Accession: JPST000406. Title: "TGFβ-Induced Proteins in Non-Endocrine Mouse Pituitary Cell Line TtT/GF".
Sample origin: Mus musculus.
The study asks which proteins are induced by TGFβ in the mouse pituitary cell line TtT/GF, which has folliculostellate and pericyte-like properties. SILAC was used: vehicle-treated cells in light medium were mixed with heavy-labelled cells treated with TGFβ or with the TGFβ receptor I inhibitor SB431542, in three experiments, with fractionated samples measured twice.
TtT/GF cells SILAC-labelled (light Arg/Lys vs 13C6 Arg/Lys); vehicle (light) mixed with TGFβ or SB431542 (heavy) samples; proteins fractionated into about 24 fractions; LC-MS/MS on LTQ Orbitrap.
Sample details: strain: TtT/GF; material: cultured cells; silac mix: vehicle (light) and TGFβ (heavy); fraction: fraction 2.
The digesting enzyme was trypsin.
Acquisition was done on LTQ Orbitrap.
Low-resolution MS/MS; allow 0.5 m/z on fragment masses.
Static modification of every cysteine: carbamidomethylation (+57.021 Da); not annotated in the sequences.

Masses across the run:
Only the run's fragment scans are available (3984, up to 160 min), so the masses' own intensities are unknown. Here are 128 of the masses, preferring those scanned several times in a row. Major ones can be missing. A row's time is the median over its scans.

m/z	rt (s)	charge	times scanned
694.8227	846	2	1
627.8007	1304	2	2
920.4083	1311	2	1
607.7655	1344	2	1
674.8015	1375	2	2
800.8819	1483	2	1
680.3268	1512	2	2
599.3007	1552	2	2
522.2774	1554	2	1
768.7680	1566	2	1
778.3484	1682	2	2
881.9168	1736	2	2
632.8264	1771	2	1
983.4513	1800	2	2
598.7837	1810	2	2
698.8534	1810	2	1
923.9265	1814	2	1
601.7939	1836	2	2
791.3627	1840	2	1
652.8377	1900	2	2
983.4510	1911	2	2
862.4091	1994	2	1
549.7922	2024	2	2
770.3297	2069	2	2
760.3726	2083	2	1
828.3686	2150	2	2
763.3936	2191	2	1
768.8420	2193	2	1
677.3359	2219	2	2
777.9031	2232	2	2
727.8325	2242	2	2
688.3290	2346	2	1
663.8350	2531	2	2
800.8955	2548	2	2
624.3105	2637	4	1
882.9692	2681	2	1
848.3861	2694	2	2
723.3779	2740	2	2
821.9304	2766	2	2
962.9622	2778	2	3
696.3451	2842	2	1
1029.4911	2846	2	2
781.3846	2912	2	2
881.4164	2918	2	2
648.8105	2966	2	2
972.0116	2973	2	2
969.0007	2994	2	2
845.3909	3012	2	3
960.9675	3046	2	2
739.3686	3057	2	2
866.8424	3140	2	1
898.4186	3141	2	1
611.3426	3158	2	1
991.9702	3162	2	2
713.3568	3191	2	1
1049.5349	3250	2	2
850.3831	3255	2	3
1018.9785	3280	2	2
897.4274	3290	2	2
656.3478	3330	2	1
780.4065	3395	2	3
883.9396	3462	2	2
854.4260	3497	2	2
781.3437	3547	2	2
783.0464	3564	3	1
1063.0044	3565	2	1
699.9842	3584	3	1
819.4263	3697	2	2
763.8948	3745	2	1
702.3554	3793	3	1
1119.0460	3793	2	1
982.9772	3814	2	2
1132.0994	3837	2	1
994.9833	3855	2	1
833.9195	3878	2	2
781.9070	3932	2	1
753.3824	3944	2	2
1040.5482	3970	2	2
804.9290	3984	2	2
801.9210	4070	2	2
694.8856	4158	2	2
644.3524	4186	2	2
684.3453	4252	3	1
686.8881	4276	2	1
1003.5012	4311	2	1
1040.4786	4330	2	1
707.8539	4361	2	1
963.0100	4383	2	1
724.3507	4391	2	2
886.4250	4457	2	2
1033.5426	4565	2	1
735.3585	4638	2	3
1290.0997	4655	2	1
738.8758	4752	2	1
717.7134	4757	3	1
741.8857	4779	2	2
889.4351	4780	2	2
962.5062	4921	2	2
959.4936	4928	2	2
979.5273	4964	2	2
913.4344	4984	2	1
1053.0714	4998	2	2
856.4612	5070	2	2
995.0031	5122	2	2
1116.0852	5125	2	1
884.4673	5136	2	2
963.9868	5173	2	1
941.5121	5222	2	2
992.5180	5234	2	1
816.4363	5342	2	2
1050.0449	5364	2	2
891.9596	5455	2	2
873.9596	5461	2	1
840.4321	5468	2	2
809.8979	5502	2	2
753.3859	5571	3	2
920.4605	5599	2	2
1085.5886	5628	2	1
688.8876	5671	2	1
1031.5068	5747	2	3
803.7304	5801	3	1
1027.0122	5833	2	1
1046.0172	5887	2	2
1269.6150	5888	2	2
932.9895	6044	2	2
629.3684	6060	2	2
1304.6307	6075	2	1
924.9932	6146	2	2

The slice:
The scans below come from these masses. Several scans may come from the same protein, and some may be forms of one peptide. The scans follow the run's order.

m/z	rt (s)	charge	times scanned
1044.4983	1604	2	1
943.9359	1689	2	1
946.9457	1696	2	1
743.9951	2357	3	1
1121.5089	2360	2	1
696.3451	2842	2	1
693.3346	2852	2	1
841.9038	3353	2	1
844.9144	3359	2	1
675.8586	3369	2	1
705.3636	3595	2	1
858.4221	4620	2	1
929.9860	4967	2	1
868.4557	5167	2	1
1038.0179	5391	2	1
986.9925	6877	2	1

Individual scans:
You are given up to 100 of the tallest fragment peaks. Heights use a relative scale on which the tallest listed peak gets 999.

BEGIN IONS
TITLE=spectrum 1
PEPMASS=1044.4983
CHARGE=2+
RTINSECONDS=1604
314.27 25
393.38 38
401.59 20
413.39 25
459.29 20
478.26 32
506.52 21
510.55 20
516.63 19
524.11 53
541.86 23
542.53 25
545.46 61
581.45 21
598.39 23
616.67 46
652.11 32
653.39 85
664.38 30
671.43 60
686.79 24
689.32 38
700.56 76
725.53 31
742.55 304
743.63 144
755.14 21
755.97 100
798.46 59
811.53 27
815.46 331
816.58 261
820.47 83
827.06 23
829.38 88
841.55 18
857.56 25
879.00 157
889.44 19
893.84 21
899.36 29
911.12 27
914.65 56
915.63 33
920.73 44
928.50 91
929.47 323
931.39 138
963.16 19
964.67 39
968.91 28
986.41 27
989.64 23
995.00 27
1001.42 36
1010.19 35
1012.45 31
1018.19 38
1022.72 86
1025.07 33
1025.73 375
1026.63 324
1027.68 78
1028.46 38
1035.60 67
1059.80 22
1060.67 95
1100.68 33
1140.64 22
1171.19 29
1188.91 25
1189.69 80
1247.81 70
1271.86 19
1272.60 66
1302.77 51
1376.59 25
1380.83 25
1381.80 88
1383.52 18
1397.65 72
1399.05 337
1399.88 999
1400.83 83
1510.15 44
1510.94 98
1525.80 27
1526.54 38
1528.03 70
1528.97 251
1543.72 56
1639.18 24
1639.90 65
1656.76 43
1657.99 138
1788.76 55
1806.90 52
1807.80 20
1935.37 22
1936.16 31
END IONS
Proposed peptide: TETVEEPLEEDEAAK(+6)EEK(+6)
How sure: very high
From: Endoplasmin (Hsp90b1, P08113)
Ions assigned: 545.46 y4 | 616.67 y5 | 931.39 y8 | 1060.67 y9 | 1189.69 y10 | 1302.77 y11 | 652.11 y11++ | 1399.88 y12 | 700.56 y12++ | 1528.97 y13 | 1657.99 y14 | 829.38 y14++ | 879.00 y15++ | 929.47 y16++ | 689.32 b6 | 1272.60 b11 | 1543.72 b14 | 1806.90 b16 | 1936.16 b17 | 393.38 y3-H2O | 914.65 y8-NH3 | 1381.80 y12-H2O | 1510.94 y13-H2O | 755.97 y13-H2O++ | 1639.90 y14-H2O | 820.47 y14-H2O++ | 314.27 b3-H2O | 413.39 b4-H2O | 542.53 b5-H2O | 671.43 b6-H2O | 1525.80 b14-H2O | 1035.60 p-H2O++ | 915.63 y8-NH3 iso1 | 1400.83 y12 iso1 | 1807.80 b16 iso1

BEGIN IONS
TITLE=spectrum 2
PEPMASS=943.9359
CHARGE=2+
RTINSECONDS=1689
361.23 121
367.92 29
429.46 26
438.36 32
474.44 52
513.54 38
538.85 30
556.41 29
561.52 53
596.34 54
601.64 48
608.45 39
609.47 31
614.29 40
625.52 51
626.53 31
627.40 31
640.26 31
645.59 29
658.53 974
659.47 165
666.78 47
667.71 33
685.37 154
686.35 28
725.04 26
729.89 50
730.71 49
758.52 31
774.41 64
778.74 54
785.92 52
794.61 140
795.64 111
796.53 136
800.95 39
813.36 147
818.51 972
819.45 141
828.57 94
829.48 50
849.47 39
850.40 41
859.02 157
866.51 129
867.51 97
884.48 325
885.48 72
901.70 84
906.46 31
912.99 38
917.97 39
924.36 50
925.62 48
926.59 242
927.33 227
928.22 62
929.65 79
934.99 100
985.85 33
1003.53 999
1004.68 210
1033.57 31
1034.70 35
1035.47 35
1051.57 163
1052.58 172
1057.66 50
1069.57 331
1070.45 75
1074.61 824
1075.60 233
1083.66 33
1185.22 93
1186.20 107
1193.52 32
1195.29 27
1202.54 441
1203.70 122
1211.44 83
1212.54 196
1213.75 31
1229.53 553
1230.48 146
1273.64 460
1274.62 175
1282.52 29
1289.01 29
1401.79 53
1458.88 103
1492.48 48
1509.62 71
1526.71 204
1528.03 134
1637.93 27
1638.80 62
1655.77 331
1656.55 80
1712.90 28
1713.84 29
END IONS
Proposed peptide: GLEEGQAQAGQCPSLEGR
How sure: very high
From: EMILIN-1 (Emilin1, Q99K41)
Ions assigned: 361.23 y3 | 474.44 y4 | 658.53 y6 | 818.51 y7 | 1003.53 y9 | 1074.61 y10 | 1202.54 y11 | 1273.64 y12 | 1401.79 y13 | 1458.88 y14 | 729.89 y14++ | 794.61 y15++ | 859.02 y16++ | 614.29 b6 | 685.37 b7 | 813.36 b8 | 884.48 b9 | 1069.57 b11 | 1229.53 b12 | 1526.71 b15 | 1655.77 b16 | 1712.90 b17 | 596.34 b6-H2O | 796.53 b8-NH3 | 866.51 b9-H2O | 1051.57 b11-H2O | 1052.58 b11-NH3 | 1212.54 b12-NH3 | 1509.62 b15-NH3 | 1638.80 b16-NH3 | 934.99 p-H2O++ | 659.47 y6 iso1 | 686.35 b7 iso1 | 819.45 y7 iso1 | 885.48 b9 iso1 | 1004.68 y9 iso1 | 1070.45 b11 iso1 | 1075.60 y10 iso1 | 1203.70 y11 iso1 | 1230.48 b12 iso1 | 1274.62 y12 iso1 | 1713.84 b17 iso1

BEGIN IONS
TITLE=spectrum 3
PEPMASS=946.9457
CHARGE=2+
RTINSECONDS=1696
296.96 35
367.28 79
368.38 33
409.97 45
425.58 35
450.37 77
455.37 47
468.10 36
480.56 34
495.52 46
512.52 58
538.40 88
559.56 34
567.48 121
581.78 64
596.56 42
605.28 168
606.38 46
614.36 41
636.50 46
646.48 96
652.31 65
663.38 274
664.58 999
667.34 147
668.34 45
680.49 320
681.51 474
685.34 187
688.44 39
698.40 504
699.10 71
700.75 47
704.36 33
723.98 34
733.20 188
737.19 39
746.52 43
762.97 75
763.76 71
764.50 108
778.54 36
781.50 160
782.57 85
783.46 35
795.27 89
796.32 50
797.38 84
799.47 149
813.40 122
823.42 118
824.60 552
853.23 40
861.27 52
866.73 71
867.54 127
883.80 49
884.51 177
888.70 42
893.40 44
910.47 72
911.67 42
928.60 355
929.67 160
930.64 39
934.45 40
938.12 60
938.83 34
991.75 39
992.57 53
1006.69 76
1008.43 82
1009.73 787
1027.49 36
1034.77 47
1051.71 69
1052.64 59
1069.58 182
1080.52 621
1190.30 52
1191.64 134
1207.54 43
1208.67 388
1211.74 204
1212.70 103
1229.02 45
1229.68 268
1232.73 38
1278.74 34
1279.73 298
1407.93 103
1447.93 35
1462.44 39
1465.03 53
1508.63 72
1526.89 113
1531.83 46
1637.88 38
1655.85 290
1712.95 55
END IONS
Relative to scan 2, this peptide measures about 6.02 Da heavier. Shared peaks include that scan's b7, b8, b9, b11, b12, b15, b16 and b17. Moved by the same mass: that scan's y3 to 367.28, y4 to 480.56, y6 to 664.58, y7 to 824.60, y9 to 1009.73.
Proposed peptide: GLEEGQAQAGQCPSLEGR(+6)
How sure: very high
From: EMILIN-1 (Emilin1, Q99K41)
Ions assigned: 367.28 y3 | 480.56 y4 | 567.48 y5 | 664.58 y6 | 824.60 y7 | 1009.73 y9 | 1080.52 y10 | 1208.67 y11 | 605.28 y11++ | 1279.73 y12 | 1407.93 y13 | 733.20 y14++ | 797.38 y15++ | 614.36 b6 | 685.34 b7 | 813.40 b8 | 884.51 b9 | 1069.58 b11 | 1229.68 b12 | 1526.89 b15 | 1655.85 b16 | 1712.95 b17 | 646.48 y6-H2O | 992.57 y9-NH3 | 1191.64 y11-NH3 | 667.34 b7-H2O | 867.54 b9-NH3 | 1051.71 b11-H2O | 1211.74 b12-H2O | 1637.88 b16-H2O | 938.12 p-H2O++

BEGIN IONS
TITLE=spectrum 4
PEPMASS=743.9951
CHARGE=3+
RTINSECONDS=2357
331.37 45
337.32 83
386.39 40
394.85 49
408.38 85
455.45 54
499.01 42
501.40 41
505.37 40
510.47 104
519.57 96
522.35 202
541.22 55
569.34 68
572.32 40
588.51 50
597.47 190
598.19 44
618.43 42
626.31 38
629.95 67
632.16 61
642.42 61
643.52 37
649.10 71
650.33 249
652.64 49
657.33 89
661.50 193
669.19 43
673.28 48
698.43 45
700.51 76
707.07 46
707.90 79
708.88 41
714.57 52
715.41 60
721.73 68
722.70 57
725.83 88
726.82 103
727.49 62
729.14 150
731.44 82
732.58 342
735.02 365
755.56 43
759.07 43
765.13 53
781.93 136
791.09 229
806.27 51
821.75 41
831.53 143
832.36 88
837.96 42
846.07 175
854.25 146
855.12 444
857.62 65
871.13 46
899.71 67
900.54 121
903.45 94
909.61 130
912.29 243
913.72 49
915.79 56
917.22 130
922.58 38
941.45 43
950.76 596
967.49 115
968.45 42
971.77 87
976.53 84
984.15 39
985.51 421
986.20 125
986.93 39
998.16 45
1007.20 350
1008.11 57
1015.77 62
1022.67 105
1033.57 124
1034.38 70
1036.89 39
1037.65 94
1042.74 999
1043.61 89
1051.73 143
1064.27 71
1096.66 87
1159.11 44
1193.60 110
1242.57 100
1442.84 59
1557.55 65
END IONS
Proposed peptide: ADETKDEQFEQCVQNFNK
How sure: very high
From: Myc box-dependent-interacting protein 1 (Bin1, O08539)
Ions assigned: 408.38 y3 | 522.35 y4 | 650.33 y5 | 909.61 y7 | 1037.65 y8 | 519.57 y8++ | 657.33 y10++ | 1022.67 y16++ | 917.22 b8 | 1193.60 b10 | 597.47 b10++ | 661.50 b11++ | 791.09 b13++ | 855.12 b14++ | 912.29 b15++ | 985.51 b16++ | 1042.74 b17++ | 731.44 y6-H2O | 900.54 b8-NH3 | 732.58 b12-H2O++ | 781.93 b13-H2O++ | 846.07 b14-H2O++ | 976.53 b16-H2O++ | 1033.57 b17-H2O++

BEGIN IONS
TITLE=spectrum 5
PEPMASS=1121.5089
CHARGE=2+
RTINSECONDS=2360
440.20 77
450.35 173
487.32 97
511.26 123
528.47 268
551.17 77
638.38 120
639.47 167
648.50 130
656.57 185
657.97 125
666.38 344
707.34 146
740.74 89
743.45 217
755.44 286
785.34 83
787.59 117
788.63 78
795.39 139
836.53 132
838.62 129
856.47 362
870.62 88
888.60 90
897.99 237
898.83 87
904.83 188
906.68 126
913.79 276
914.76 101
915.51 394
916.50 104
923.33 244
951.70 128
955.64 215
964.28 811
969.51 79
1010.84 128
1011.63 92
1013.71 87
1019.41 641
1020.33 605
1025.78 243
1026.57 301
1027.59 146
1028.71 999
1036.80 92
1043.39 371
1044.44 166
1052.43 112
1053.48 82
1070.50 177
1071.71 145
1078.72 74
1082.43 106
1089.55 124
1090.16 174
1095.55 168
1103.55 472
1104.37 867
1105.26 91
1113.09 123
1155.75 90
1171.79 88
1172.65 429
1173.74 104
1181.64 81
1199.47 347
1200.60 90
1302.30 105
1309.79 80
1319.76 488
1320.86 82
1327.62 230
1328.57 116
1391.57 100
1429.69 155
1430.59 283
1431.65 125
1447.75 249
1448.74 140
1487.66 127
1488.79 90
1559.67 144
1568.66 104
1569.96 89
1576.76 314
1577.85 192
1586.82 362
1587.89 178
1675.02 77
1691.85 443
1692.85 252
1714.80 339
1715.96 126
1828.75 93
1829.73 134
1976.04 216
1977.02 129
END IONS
Proposed peptide: ADETK(+6)DEQFEQCVQNFNK(+6)
How sure: very high
From: Myc box-dependent-interacting protein 1 (Bin1, O08539)
Ions assigned: 528.47 y4 | 755.44 y6 | 915.51 y7 | 1043.39 y8 | 1172.65 y9 | 1319.76 y10 | 1447.75 y11 | 1576.76 y12 | 1691.85 y13 | 913.79 y14++ | 964.28 y15++ | 1028.71 y16++ | 551.17 b5 | 666.38 b6 | 795.39 b7 | 923.33 b8 | 1070.50 b9 | 1199.47 b10 | 1327.62 b11 | 1487.66 b12 | 1586.82 b13 | 1714.80 b14 | 1828.75 b15 | 1976.04 b16 | 1026.57 y8-NH3 | 1429.69 y11-H2O | 1052.43 b9-H2O | 1181.64 b10-H2O | 1568.66 b13-H2O | 638.38 a6 or y5-H2O | 916.50 y7 iso1 | 1027.59 y8-NH3 iso1 | 1044.44 y8 iso1 | 1173.74 y9 iso1 | 1200.60 b10 iso1 | 1320.86 y10 iso1 | 1328.57 b11 iso1 | 1448.74 y11 iso1 | 1488.79 b12 iso1 | 1577.85 y12 iso1 | 1587.89 b13 iso1 | 1692.85 y13 iso1 | 1715.96 b14 iso1 | 1977.02 b16 iso1

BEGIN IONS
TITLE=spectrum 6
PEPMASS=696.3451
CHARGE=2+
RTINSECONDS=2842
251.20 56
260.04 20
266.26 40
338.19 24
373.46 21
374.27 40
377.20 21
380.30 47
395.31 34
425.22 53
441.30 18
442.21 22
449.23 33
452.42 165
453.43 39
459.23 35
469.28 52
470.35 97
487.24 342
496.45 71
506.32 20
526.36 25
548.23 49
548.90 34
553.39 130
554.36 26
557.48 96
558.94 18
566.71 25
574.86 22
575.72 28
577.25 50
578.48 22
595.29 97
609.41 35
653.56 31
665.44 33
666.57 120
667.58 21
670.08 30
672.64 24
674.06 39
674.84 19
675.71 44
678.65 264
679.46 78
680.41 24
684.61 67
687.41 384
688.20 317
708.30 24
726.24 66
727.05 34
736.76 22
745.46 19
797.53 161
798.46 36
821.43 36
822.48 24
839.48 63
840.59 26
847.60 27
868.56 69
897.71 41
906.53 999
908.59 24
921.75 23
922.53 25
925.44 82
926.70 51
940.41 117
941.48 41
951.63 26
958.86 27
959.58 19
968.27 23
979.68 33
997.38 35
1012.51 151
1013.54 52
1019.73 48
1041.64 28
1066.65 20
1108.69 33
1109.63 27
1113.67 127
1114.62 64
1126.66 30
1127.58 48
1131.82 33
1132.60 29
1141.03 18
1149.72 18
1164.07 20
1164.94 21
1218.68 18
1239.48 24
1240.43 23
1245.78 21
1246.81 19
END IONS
Proposed peptide: DYTSGAMLTGELK(+6)
How sure: very high
From: Tryptophan--tRNA ligase, cytoplasmic (Wars1, P32921)
Ions assigned: 266.26 y2 | 395.31 y3 | 452.42 y4 | 553.39 y5 | 666.57 y6 | 797.53 y7 | 868.56 y8 | 925.44 y9 | 1012.51 y10 | 1113.67 y11 | 557.48 y11++ | 380.30 b3 | 595.29 b6 | 726.24 b7 | 839.48 b8 | 940.41 b9 | 997.38 b10 | 1126.66 b11 | 1239.48 b12 | 908.59 y9-NH3 | 449.23 b4-H2O | 506.32 b5-H2O | 577.25 b6-H2O | 708.30 b7-H2O | 821.43 b8-H2O | 922.53 b9-H2O | 251.20 a2 | 687.41 p-H2O++ | 453.43 y4 iso1 | 554.36 y5 iso1 | 667.58 y6 iso1 | 727.05 b7 iso1 | 798.46 y7 iso1 | 822.48 b8-H2O iso1 | 840.59 b8 iso1 | 941.48 b9 iso1 | 1013.54 y10 iso1 | 1114.62 y11 iso1 | 1240.43 b12 iso1

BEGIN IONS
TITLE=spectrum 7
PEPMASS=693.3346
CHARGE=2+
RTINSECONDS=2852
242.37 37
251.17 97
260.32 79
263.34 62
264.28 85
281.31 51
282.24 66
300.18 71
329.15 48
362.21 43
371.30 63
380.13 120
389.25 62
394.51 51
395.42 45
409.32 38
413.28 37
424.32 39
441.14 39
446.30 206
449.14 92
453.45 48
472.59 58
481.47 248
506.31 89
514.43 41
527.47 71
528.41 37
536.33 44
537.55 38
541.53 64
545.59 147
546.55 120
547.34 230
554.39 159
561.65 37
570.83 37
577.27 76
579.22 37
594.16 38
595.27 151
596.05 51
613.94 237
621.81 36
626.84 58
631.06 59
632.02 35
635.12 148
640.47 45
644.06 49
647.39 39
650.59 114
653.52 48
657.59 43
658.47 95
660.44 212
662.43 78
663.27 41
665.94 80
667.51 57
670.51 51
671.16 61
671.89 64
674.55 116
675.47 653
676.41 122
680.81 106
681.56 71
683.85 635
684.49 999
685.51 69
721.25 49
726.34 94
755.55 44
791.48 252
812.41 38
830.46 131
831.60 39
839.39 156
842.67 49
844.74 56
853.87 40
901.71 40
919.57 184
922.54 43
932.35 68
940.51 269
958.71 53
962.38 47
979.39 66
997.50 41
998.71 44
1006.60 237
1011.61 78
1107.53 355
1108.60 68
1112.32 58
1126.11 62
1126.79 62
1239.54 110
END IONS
Relative to scan 6, the neutral mass is about 6.02 Da lighter. Recurring here: scan 6's b3, b6, b7, b8, b9, b10 and b12. Moved by the same mass: that scan's y2 to 260.32, y3 to 389.25, y4 to 446.30, y5 to 547.34, y6 to 660.44.
Proposed peptide: DYTSGAMLTGELK
How sure: very high
From: Tryptophan--tRNA ligase, cytoplasmic (Wars1, P32921)
Ions assigned: 260.32 y2 | 389.25 y3 | 446.30 y4 | 547.34 y5 | 660.44 y6 | 791.48 y7 | 919.57 y9 | 1006.60 y10 | 1107.53 y11 | 554.39 y11++ | 380.13 b3 | 595.27 b6 | 726.34 b7 | 839.39 b8 | 940.51 b9 | 997.50 b10 | 1239.54 b12 | 371.30 y3-H2O | 362.21 b3-H2O | 449.14 b4-H2O | 506.31 b5-H2O | 577.27 b6-H2O | 979.39 b10-H2O | 251.17 a2 | 684.49 p-H2O++

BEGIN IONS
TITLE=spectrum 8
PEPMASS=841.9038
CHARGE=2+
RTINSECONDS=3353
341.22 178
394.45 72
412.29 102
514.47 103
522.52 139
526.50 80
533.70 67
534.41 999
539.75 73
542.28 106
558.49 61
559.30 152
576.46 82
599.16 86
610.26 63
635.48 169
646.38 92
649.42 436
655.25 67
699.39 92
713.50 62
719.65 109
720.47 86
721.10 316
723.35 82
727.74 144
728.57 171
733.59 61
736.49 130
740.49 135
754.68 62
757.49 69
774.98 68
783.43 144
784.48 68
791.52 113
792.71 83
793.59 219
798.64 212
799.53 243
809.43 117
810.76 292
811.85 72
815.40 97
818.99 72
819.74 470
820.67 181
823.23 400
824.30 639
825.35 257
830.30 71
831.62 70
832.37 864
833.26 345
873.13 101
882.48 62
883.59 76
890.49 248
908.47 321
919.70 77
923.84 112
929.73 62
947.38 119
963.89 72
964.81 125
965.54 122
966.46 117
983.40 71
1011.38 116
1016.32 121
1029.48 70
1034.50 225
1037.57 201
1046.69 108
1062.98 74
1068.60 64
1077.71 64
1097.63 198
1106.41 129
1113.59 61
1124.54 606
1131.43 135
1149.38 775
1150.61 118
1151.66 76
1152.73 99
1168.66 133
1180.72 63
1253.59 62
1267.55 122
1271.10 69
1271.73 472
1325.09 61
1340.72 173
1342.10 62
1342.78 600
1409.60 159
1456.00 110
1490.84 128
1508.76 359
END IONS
Proposed peptide: NLIAFSEDGSDPYVR
How sure: very high
From: Extended synaptotagmin-2 (Esyt2, Q3TZZ7)
Ions assigned: 534.41 y4 | 649.42 y5 | 736.49 y6 | 793.59 y7 | 908.47 y8 | 1037.57 y9 | 1124.54 y10 | 1271.73 y11 | 1342.78 y12 | 728.57 y13++ | 341.22 b3 | 412.29 b4 | 559.30 b5 | 646.38 b6 | 890.49 b8 | 947.38 b9 | 1034.50 b10 | 1409.60 b13 | 1508.76 b14 | 1253.59 y11-H2O | 394.45 b4-H2O | 542.28 b5-NH3 | 757.49 b7-H2O | 1490.84 b14-H2O

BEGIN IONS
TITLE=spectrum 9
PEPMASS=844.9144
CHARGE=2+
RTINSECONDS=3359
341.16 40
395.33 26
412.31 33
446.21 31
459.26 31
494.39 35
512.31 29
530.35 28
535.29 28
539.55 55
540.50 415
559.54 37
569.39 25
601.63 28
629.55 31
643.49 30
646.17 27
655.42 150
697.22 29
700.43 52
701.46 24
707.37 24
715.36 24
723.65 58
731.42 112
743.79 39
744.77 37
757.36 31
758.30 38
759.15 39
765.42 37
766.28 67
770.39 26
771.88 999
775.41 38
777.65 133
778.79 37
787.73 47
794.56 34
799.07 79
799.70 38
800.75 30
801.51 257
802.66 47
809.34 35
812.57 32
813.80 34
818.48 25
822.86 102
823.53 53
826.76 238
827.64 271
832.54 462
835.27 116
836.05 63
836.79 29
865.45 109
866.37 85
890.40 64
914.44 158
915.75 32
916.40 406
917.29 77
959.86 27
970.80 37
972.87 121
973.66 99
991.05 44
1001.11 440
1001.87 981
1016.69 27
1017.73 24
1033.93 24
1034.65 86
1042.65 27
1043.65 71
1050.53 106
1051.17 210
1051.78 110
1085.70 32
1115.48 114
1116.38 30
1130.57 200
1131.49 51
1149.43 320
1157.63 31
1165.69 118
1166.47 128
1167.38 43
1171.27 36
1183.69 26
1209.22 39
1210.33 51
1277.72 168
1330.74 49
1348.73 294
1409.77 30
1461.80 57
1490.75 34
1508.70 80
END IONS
Compared with scan 8, this peptide measures about 6.02 Da heavier. Shared peaks include that scan's b3, b4, b5, b8, b10, b13 and b14. Moved by the same mass: that scan's y4 to 540.50, y5 to 655.42, y8 to 914.44, y9 to 1043.65, y10 to 1130.57.
Proposed peptide: NLIAFSEDGSDPYVR(+6)
How sure: very high
From: Extended synaptotagmin-2 (Esyt2, Q3TZZ7)
Ions assigned: 540.50 y4 | 655.42 y5 | 914.44 y8 | 1043.65 y9 | 1130.57 y10 | 1277.72 y11 | 1348.73 y12 | 1461.80 y13 | 731.42 y13++ | 341.16 b3 | 412.31 b4 | 559.54 b5 | 775.41 b7 | 890.40 b8 | 1034.65 b10 | 1149.43 b11 | 1409.77 b13 | 1508.70 b14 | 1330.74 y12-H2O | 395.33 b4-NH3 | 757.36 b7-H2O | 1490.75 b14-H2O

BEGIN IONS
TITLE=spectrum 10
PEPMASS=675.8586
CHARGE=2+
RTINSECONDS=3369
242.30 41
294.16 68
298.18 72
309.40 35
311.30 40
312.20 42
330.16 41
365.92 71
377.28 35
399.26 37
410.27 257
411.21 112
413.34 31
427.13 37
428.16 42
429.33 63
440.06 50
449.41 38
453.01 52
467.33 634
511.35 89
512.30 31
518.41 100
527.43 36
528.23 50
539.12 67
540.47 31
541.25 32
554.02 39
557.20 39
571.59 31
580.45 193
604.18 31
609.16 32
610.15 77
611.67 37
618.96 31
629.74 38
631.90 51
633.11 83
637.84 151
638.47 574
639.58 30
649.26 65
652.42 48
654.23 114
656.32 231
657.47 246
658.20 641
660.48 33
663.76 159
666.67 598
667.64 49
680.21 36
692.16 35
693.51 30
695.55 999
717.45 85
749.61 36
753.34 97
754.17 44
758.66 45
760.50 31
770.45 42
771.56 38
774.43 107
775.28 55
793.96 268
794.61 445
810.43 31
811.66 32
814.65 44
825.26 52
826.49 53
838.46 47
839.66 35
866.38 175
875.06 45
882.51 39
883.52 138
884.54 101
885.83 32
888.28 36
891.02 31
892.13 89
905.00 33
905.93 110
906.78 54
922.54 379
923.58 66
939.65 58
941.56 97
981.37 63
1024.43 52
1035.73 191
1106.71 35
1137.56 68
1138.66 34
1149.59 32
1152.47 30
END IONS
Proposed peptide: EWLQVDLGTQR(+6)
How sure: very high
From: Lactadherin (Mfge8, P21956)
Ions assigned: 309.40 y2 | 410.27 y3 | 467.33 y4 | 580.45 y5 | 695.55 y6 | 794.61 y7 | 922.54 y8 | 1035.73 y9 | 518.41 y9++ | 429.33 b3 | 656.32 b5 | 941.56 b8 | 298.18 b2-H2O | 540.47 b4-NH3 | 638.47 b5-H2O | 753.34 b6-H2O | 866.38 b7-H2O | 666.67 p-H2O++ | 639.58 b5-H2O iso1 | 754.17 b6-H2O iso1

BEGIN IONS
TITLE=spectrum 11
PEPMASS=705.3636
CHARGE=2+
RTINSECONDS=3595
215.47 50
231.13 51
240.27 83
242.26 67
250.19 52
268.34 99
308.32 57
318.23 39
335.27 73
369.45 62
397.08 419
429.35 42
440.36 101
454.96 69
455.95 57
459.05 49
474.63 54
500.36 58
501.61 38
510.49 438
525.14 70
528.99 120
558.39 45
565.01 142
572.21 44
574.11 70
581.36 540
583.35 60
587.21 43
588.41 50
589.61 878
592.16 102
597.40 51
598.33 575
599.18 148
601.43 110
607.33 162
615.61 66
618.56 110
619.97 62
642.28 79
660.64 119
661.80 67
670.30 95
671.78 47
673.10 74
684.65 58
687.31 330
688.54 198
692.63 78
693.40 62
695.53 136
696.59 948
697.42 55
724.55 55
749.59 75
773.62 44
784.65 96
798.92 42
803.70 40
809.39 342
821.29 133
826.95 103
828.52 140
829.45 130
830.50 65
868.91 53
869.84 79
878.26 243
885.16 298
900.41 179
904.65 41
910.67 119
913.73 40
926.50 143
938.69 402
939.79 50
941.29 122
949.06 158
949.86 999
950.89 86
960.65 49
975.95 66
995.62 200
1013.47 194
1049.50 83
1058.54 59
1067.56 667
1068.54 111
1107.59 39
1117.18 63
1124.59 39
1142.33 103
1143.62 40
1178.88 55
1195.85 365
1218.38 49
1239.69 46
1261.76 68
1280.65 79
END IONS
Proposed peptide: TLQEEIDALESR(+6)
How sure: very high
From: Prefoldin subunit 4 (Pfdn4, Q3UWL8)
Ions assigned: 268.34 y2 | 397.08 y3 | 510.49 y4 | 581.36 y5 | 809.39 y7 | 938.69 y8 | 1067.56 y9 | 1195.85 y10 | 598.33 y10++ | 601.43 b5 | 900.41 b8 | 1013.47 b9 | 250.19 y2-H2O | 1049.50 y9-H2O | 583.35 b5-H2O | 995.62 b9-H2O | 1124.59 b10-H2O | 939.79 y8 iso1 | 1068.54 y9 iso1

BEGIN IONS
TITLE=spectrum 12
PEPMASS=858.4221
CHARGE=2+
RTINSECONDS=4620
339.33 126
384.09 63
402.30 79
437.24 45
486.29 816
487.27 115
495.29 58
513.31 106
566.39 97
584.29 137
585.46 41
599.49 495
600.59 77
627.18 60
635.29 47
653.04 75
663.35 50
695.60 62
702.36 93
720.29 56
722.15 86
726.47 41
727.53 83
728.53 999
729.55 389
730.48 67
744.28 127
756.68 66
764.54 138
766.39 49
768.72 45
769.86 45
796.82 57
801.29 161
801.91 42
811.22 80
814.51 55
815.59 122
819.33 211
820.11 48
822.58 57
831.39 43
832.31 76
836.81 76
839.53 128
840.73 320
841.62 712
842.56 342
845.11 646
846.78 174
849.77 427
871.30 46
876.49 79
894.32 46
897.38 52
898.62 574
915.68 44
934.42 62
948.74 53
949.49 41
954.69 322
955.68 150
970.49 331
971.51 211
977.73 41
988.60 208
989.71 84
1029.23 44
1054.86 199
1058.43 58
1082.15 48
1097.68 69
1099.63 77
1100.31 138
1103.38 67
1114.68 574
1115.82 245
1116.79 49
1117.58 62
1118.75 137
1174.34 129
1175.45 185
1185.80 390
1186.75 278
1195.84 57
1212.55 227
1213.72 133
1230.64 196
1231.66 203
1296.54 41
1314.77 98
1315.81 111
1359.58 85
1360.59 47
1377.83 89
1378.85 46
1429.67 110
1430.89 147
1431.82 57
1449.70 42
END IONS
Proposed peptide: GAGTDEACLIEIFASR(+6)
How sure: very high
From: Annexin A11 (Anxa11, P97384)
Ions assigned: 339.33 y3 | 486.29 y4 | 599.49 y5 | 728.53 y6 | 841.62 y7 | 954.69 y8 | 1114.68 y9 | 1185.80 y10 | 1314.77 y11 | 402.30 b5 | 988.60 b10 | 1117.58 b11 | 1230.64 b12 | 1377.83 b13 | 1097.68 y9-NH3 | 513.31 b6-H2O | 584.29 b7-H2O | 744.28 b8-H2O | 970.49 b10-H2O | 1099.63 b11-H2O | 849.77 p-H2O++ | 487.27 y4 iso1 | 585.46 b7-H2O iso1 | 600.59 y5 iso1 | 729.55 y6 iso1 | 842.56 y7 iso1 | 955.68 y8 iso1 | 971.51 b10-H2O iso1 | 989.71 b10 iso1 | 1115.82 y9 iso1 | 1186.75 y10 iso1 | 1378.85 b13 iso1

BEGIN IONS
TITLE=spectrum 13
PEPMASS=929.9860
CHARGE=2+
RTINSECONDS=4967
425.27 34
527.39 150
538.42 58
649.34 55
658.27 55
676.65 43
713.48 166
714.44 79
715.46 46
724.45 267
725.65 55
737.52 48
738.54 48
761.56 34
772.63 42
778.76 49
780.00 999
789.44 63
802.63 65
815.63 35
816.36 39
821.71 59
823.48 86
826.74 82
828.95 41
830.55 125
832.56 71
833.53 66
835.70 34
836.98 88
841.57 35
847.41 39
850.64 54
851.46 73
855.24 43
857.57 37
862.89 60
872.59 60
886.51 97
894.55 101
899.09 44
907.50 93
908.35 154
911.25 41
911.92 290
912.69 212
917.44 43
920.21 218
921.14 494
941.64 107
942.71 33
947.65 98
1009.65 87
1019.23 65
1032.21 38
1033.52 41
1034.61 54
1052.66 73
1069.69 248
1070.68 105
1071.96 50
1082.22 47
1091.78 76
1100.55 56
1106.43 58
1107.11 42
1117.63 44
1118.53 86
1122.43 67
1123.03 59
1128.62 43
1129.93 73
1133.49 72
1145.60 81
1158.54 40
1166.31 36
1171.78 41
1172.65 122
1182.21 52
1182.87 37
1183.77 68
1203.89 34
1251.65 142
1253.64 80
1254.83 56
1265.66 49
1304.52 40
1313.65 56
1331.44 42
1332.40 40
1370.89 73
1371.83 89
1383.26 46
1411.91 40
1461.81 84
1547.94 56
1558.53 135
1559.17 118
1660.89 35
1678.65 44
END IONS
Proposed peptide: QATPPIELDAVWEDIR(+6)
How sure: very high
From: Pre-mRNA-processing factor 40 homolog A (Prpf40a, Q9R1C7)
Ions assigned: 538.42 y4 | 724.45 y5 | 823.48 y6 | 894.55 y7 | 1009.65 y8 | 1251.65 y10 | 1461.81 y12 | 1559.17 y13 | 780.00 y13++ | 830.55 y14++ | 737.52 b7 | 850.64 b8 | 832.56 b8-H2O | 947.65 b9-H2O | 1117.63 b11-H2O | 1118.53 b11-NH3 | 1547.94 b14-H2O | 1660.89 b15-H2O | 921.14 p-H2O++

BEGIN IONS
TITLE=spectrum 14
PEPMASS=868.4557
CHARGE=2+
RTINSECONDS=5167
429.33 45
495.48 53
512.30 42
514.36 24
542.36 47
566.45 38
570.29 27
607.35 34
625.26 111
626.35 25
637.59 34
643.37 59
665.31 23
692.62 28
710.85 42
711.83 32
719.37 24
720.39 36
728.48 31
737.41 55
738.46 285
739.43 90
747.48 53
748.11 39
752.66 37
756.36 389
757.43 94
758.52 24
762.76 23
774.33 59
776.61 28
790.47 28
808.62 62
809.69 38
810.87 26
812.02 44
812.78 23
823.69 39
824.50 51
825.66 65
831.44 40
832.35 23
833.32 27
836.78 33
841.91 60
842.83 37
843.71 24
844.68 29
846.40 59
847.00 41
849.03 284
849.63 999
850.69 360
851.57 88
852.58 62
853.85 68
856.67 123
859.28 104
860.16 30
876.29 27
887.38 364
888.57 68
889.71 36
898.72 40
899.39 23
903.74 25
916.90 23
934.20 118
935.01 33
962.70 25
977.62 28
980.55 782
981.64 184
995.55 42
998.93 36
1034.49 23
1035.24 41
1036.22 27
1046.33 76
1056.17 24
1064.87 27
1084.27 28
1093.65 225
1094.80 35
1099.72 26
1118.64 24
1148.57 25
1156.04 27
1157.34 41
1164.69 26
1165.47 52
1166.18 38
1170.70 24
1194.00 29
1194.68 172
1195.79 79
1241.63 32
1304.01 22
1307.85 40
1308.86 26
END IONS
Proposed peptide: LEWLTLMPDAANLDK(+6)
How sure: very high
From: Extended synaptotagmin-2 (Esyt2, Q3TZZ7)
Ions assigned: 495.48 y4 | 566.45 y5 | 849.63 y8 | 980.55 y9 | 1093.65 y10 | 1194.68 y11 | 1307.85 y12 | 429.33 b3 | 542.36 b4 | 643.37 b5 | 756.36 b6 | 887.38 b7 | 1099.72 b9 | 1170.70 b10 | 1241.63 b11 | 625.26 b5-H2O | 738.46 b6-H2O | 514.36 a4 | 728.48 a6 | 859.28 p-H2O++ | 626.35 b5-H2O iso1 | 739.43 b6-H2O iso1 | 757.43 b6 iso1 | 850.69 y8 iso1 | 888.57 b7 iso1 | 981.64 y9 iso1 | 1094.80 y10 iso1 | 1195.79 y11 iso1 | 1308.86 y12 iso1

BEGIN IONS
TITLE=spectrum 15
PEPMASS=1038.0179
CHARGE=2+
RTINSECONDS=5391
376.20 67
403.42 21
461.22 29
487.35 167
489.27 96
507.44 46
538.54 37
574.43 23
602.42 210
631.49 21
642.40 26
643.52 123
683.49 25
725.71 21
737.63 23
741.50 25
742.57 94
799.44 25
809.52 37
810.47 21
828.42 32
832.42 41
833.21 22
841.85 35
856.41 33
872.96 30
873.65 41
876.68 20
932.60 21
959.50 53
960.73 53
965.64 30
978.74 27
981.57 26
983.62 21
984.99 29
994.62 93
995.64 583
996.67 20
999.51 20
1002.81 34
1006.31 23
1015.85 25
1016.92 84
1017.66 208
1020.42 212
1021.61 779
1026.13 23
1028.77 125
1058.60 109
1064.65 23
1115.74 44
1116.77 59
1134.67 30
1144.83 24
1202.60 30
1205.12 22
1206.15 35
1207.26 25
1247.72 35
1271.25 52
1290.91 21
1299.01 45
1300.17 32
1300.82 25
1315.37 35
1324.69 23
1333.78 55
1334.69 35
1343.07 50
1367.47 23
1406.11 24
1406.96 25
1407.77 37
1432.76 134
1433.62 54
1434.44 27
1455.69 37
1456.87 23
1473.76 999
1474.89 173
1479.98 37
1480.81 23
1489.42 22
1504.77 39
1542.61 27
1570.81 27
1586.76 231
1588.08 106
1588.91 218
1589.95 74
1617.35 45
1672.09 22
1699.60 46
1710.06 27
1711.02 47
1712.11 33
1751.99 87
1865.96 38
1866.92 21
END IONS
Proposed peptide: DM(ox)IILPEMVGSMVGVYNGK(+6)
How sure: very high
From: Small ribosomal subunit protein uS19 (Rps15, P62843)
Ions assigned: 487.35 y4 | 643.52 y6 | 742.57 y7 | 873.65 y8 | 960.73 y9 | 1017.66 y10 | 1116.77 y11 | 1247.72 y12 | 1473.76 y14 | 1586.76 y15 | 376.20 b3 | 489.27 b4 | 602.42 b5 | 828.42 b7 | 959.50 b8 | 1058.60 b9 | 1115.74 b10 | 1202.60 b11 | 1333.78 b12 | 1432.76 b13 | 1588.91 b15 | 1751.99 b16 | 1865.96 b17 | 999.51 y10-H2O | 1570.81 b15-H2O | 574.43 a5 | 1028.77 p-H2O++ | 1334.69 b12 iso1 | 1433.62 b13 iso1 | 1474.89 y14 iso1 | 1589.95 b15 iso1 | 1866.92 b17 iso1

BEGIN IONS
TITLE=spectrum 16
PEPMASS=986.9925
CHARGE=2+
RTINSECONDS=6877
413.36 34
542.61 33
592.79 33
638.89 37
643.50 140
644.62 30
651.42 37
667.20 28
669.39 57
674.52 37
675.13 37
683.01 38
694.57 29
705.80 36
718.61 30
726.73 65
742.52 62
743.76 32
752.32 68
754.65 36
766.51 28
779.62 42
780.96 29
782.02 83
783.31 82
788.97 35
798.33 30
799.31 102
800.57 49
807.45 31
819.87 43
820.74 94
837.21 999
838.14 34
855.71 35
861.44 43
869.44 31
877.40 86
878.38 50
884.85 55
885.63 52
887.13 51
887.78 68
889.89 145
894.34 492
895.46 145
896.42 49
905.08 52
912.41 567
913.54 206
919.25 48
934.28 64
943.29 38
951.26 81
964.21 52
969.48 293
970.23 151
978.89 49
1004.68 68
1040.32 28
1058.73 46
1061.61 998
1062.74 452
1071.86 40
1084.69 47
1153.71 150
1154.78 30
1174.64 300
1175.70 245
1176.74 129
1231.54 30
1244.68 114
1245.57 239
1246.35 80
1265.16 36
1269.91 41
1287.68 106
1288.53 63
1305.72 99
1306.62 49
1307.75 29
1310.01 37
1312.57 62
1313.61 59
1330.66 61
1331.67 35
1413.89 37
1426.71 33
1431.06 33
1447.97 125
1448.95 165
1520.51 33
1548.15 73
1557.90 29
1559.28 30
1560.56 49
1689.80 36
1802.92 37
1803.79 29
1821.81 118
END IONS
Proposed peptide: ADNPQCLLGDFVTEFLK(+6)
How sure: very high
From: Rab3 GTPase-activating protein catalytic subunit (Rab3gap1, Q80UJ7)
Ions assigned: 413.36 y3 | 643.50 y5 | 742.52 y6 | 1004.68 y8 | 1061.61 y9 | 1174.64 y10 | 1287.68 y11 | 1447.97 y12 | 837.21 y14++ | 799.31 b7 | 912.41 b8 | 969.48 b9 | 1084.69 b10 | 1231.54 b11 | 1330.66 b12 | 1557.90 y13-H2O | 669.39 b6-NH3 | 1312.57 b12-H2O | 1689.80 b15-H2O | 1802.92 b16-H2O | 894.34 y15++ or b8-H2O | 951.26 y16++ or b9-H2O | 913.54 b8 iso1 | 1062.74 y9 iso1 | 1175.70 y10 iso1 | 1288.53 y11 iso1 | 1331.67 b12 iso1

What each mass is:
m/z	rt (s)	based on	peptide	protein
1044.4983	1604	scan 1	TETVEEPLEEDEAAK(+6)EEK(+6)	Hsp90b1
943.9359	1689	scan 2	GLEEGQAQAGQCPSLEGR	Emilin1
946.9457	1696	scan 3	GLEEGQAQAGQCPSLEGR(+6)	Emilin1
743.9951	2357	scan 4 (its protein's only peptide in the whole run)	ADETKDEQFEQCVQNFNK	Bin1 (rests on one peptide)
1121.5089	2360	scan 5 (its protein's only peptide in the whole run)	ADETK(+6)DEQFEQCVQNFNK(+6)	Bin1 (rests on one peptide)
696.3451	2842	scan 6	DYTSGAMLTGELK(+6)	Wars1
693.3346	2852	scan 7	DYTSGAMLTGELK	Wars1
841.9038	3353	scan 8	NLIAFSEDGSDPYVR	Esyt2
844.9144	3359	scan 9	NLIAFSEDGSDPYVR(+6)	Esyt2
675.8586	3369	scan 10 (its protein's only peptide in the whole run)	EWLQVDLGTQR(+6)	Mfge8 (rests on one peptide)
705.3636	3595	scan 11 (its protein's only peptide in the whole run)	TLQEEIDALESR(+6)	Pfdn4 (rests on one peptide)
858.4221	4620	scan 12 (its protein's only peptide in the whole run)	GAGTDEACLIEIFASR(+6)	Anxa11 (rests on one peptide)
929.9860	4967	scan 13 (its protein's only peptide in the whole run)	QATPPIELDAVWEDIR(+6)	Prpf40a (rests on one peptide)
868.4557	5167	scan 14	LEWLTLMPDAANLDK(+6)	Esyt2
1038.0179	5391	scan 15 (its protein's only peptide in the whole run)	DM(ox)IILPEMVGSMVGVYNGK(+6)	Rps15 (rests on one peptide)
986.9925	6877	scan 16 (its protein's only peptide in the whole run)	ADNPQCLLGDFVTEFLK(+6)	Rab3gap1 (rests on one peptide)

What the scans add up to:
- Scans 8, 9 and 14: 2 peptides of Extended synaptotagmin-2 (Esyt2, Q3TZZ7). These scans cover residues 427-441 and 736-750 of its 845 residues.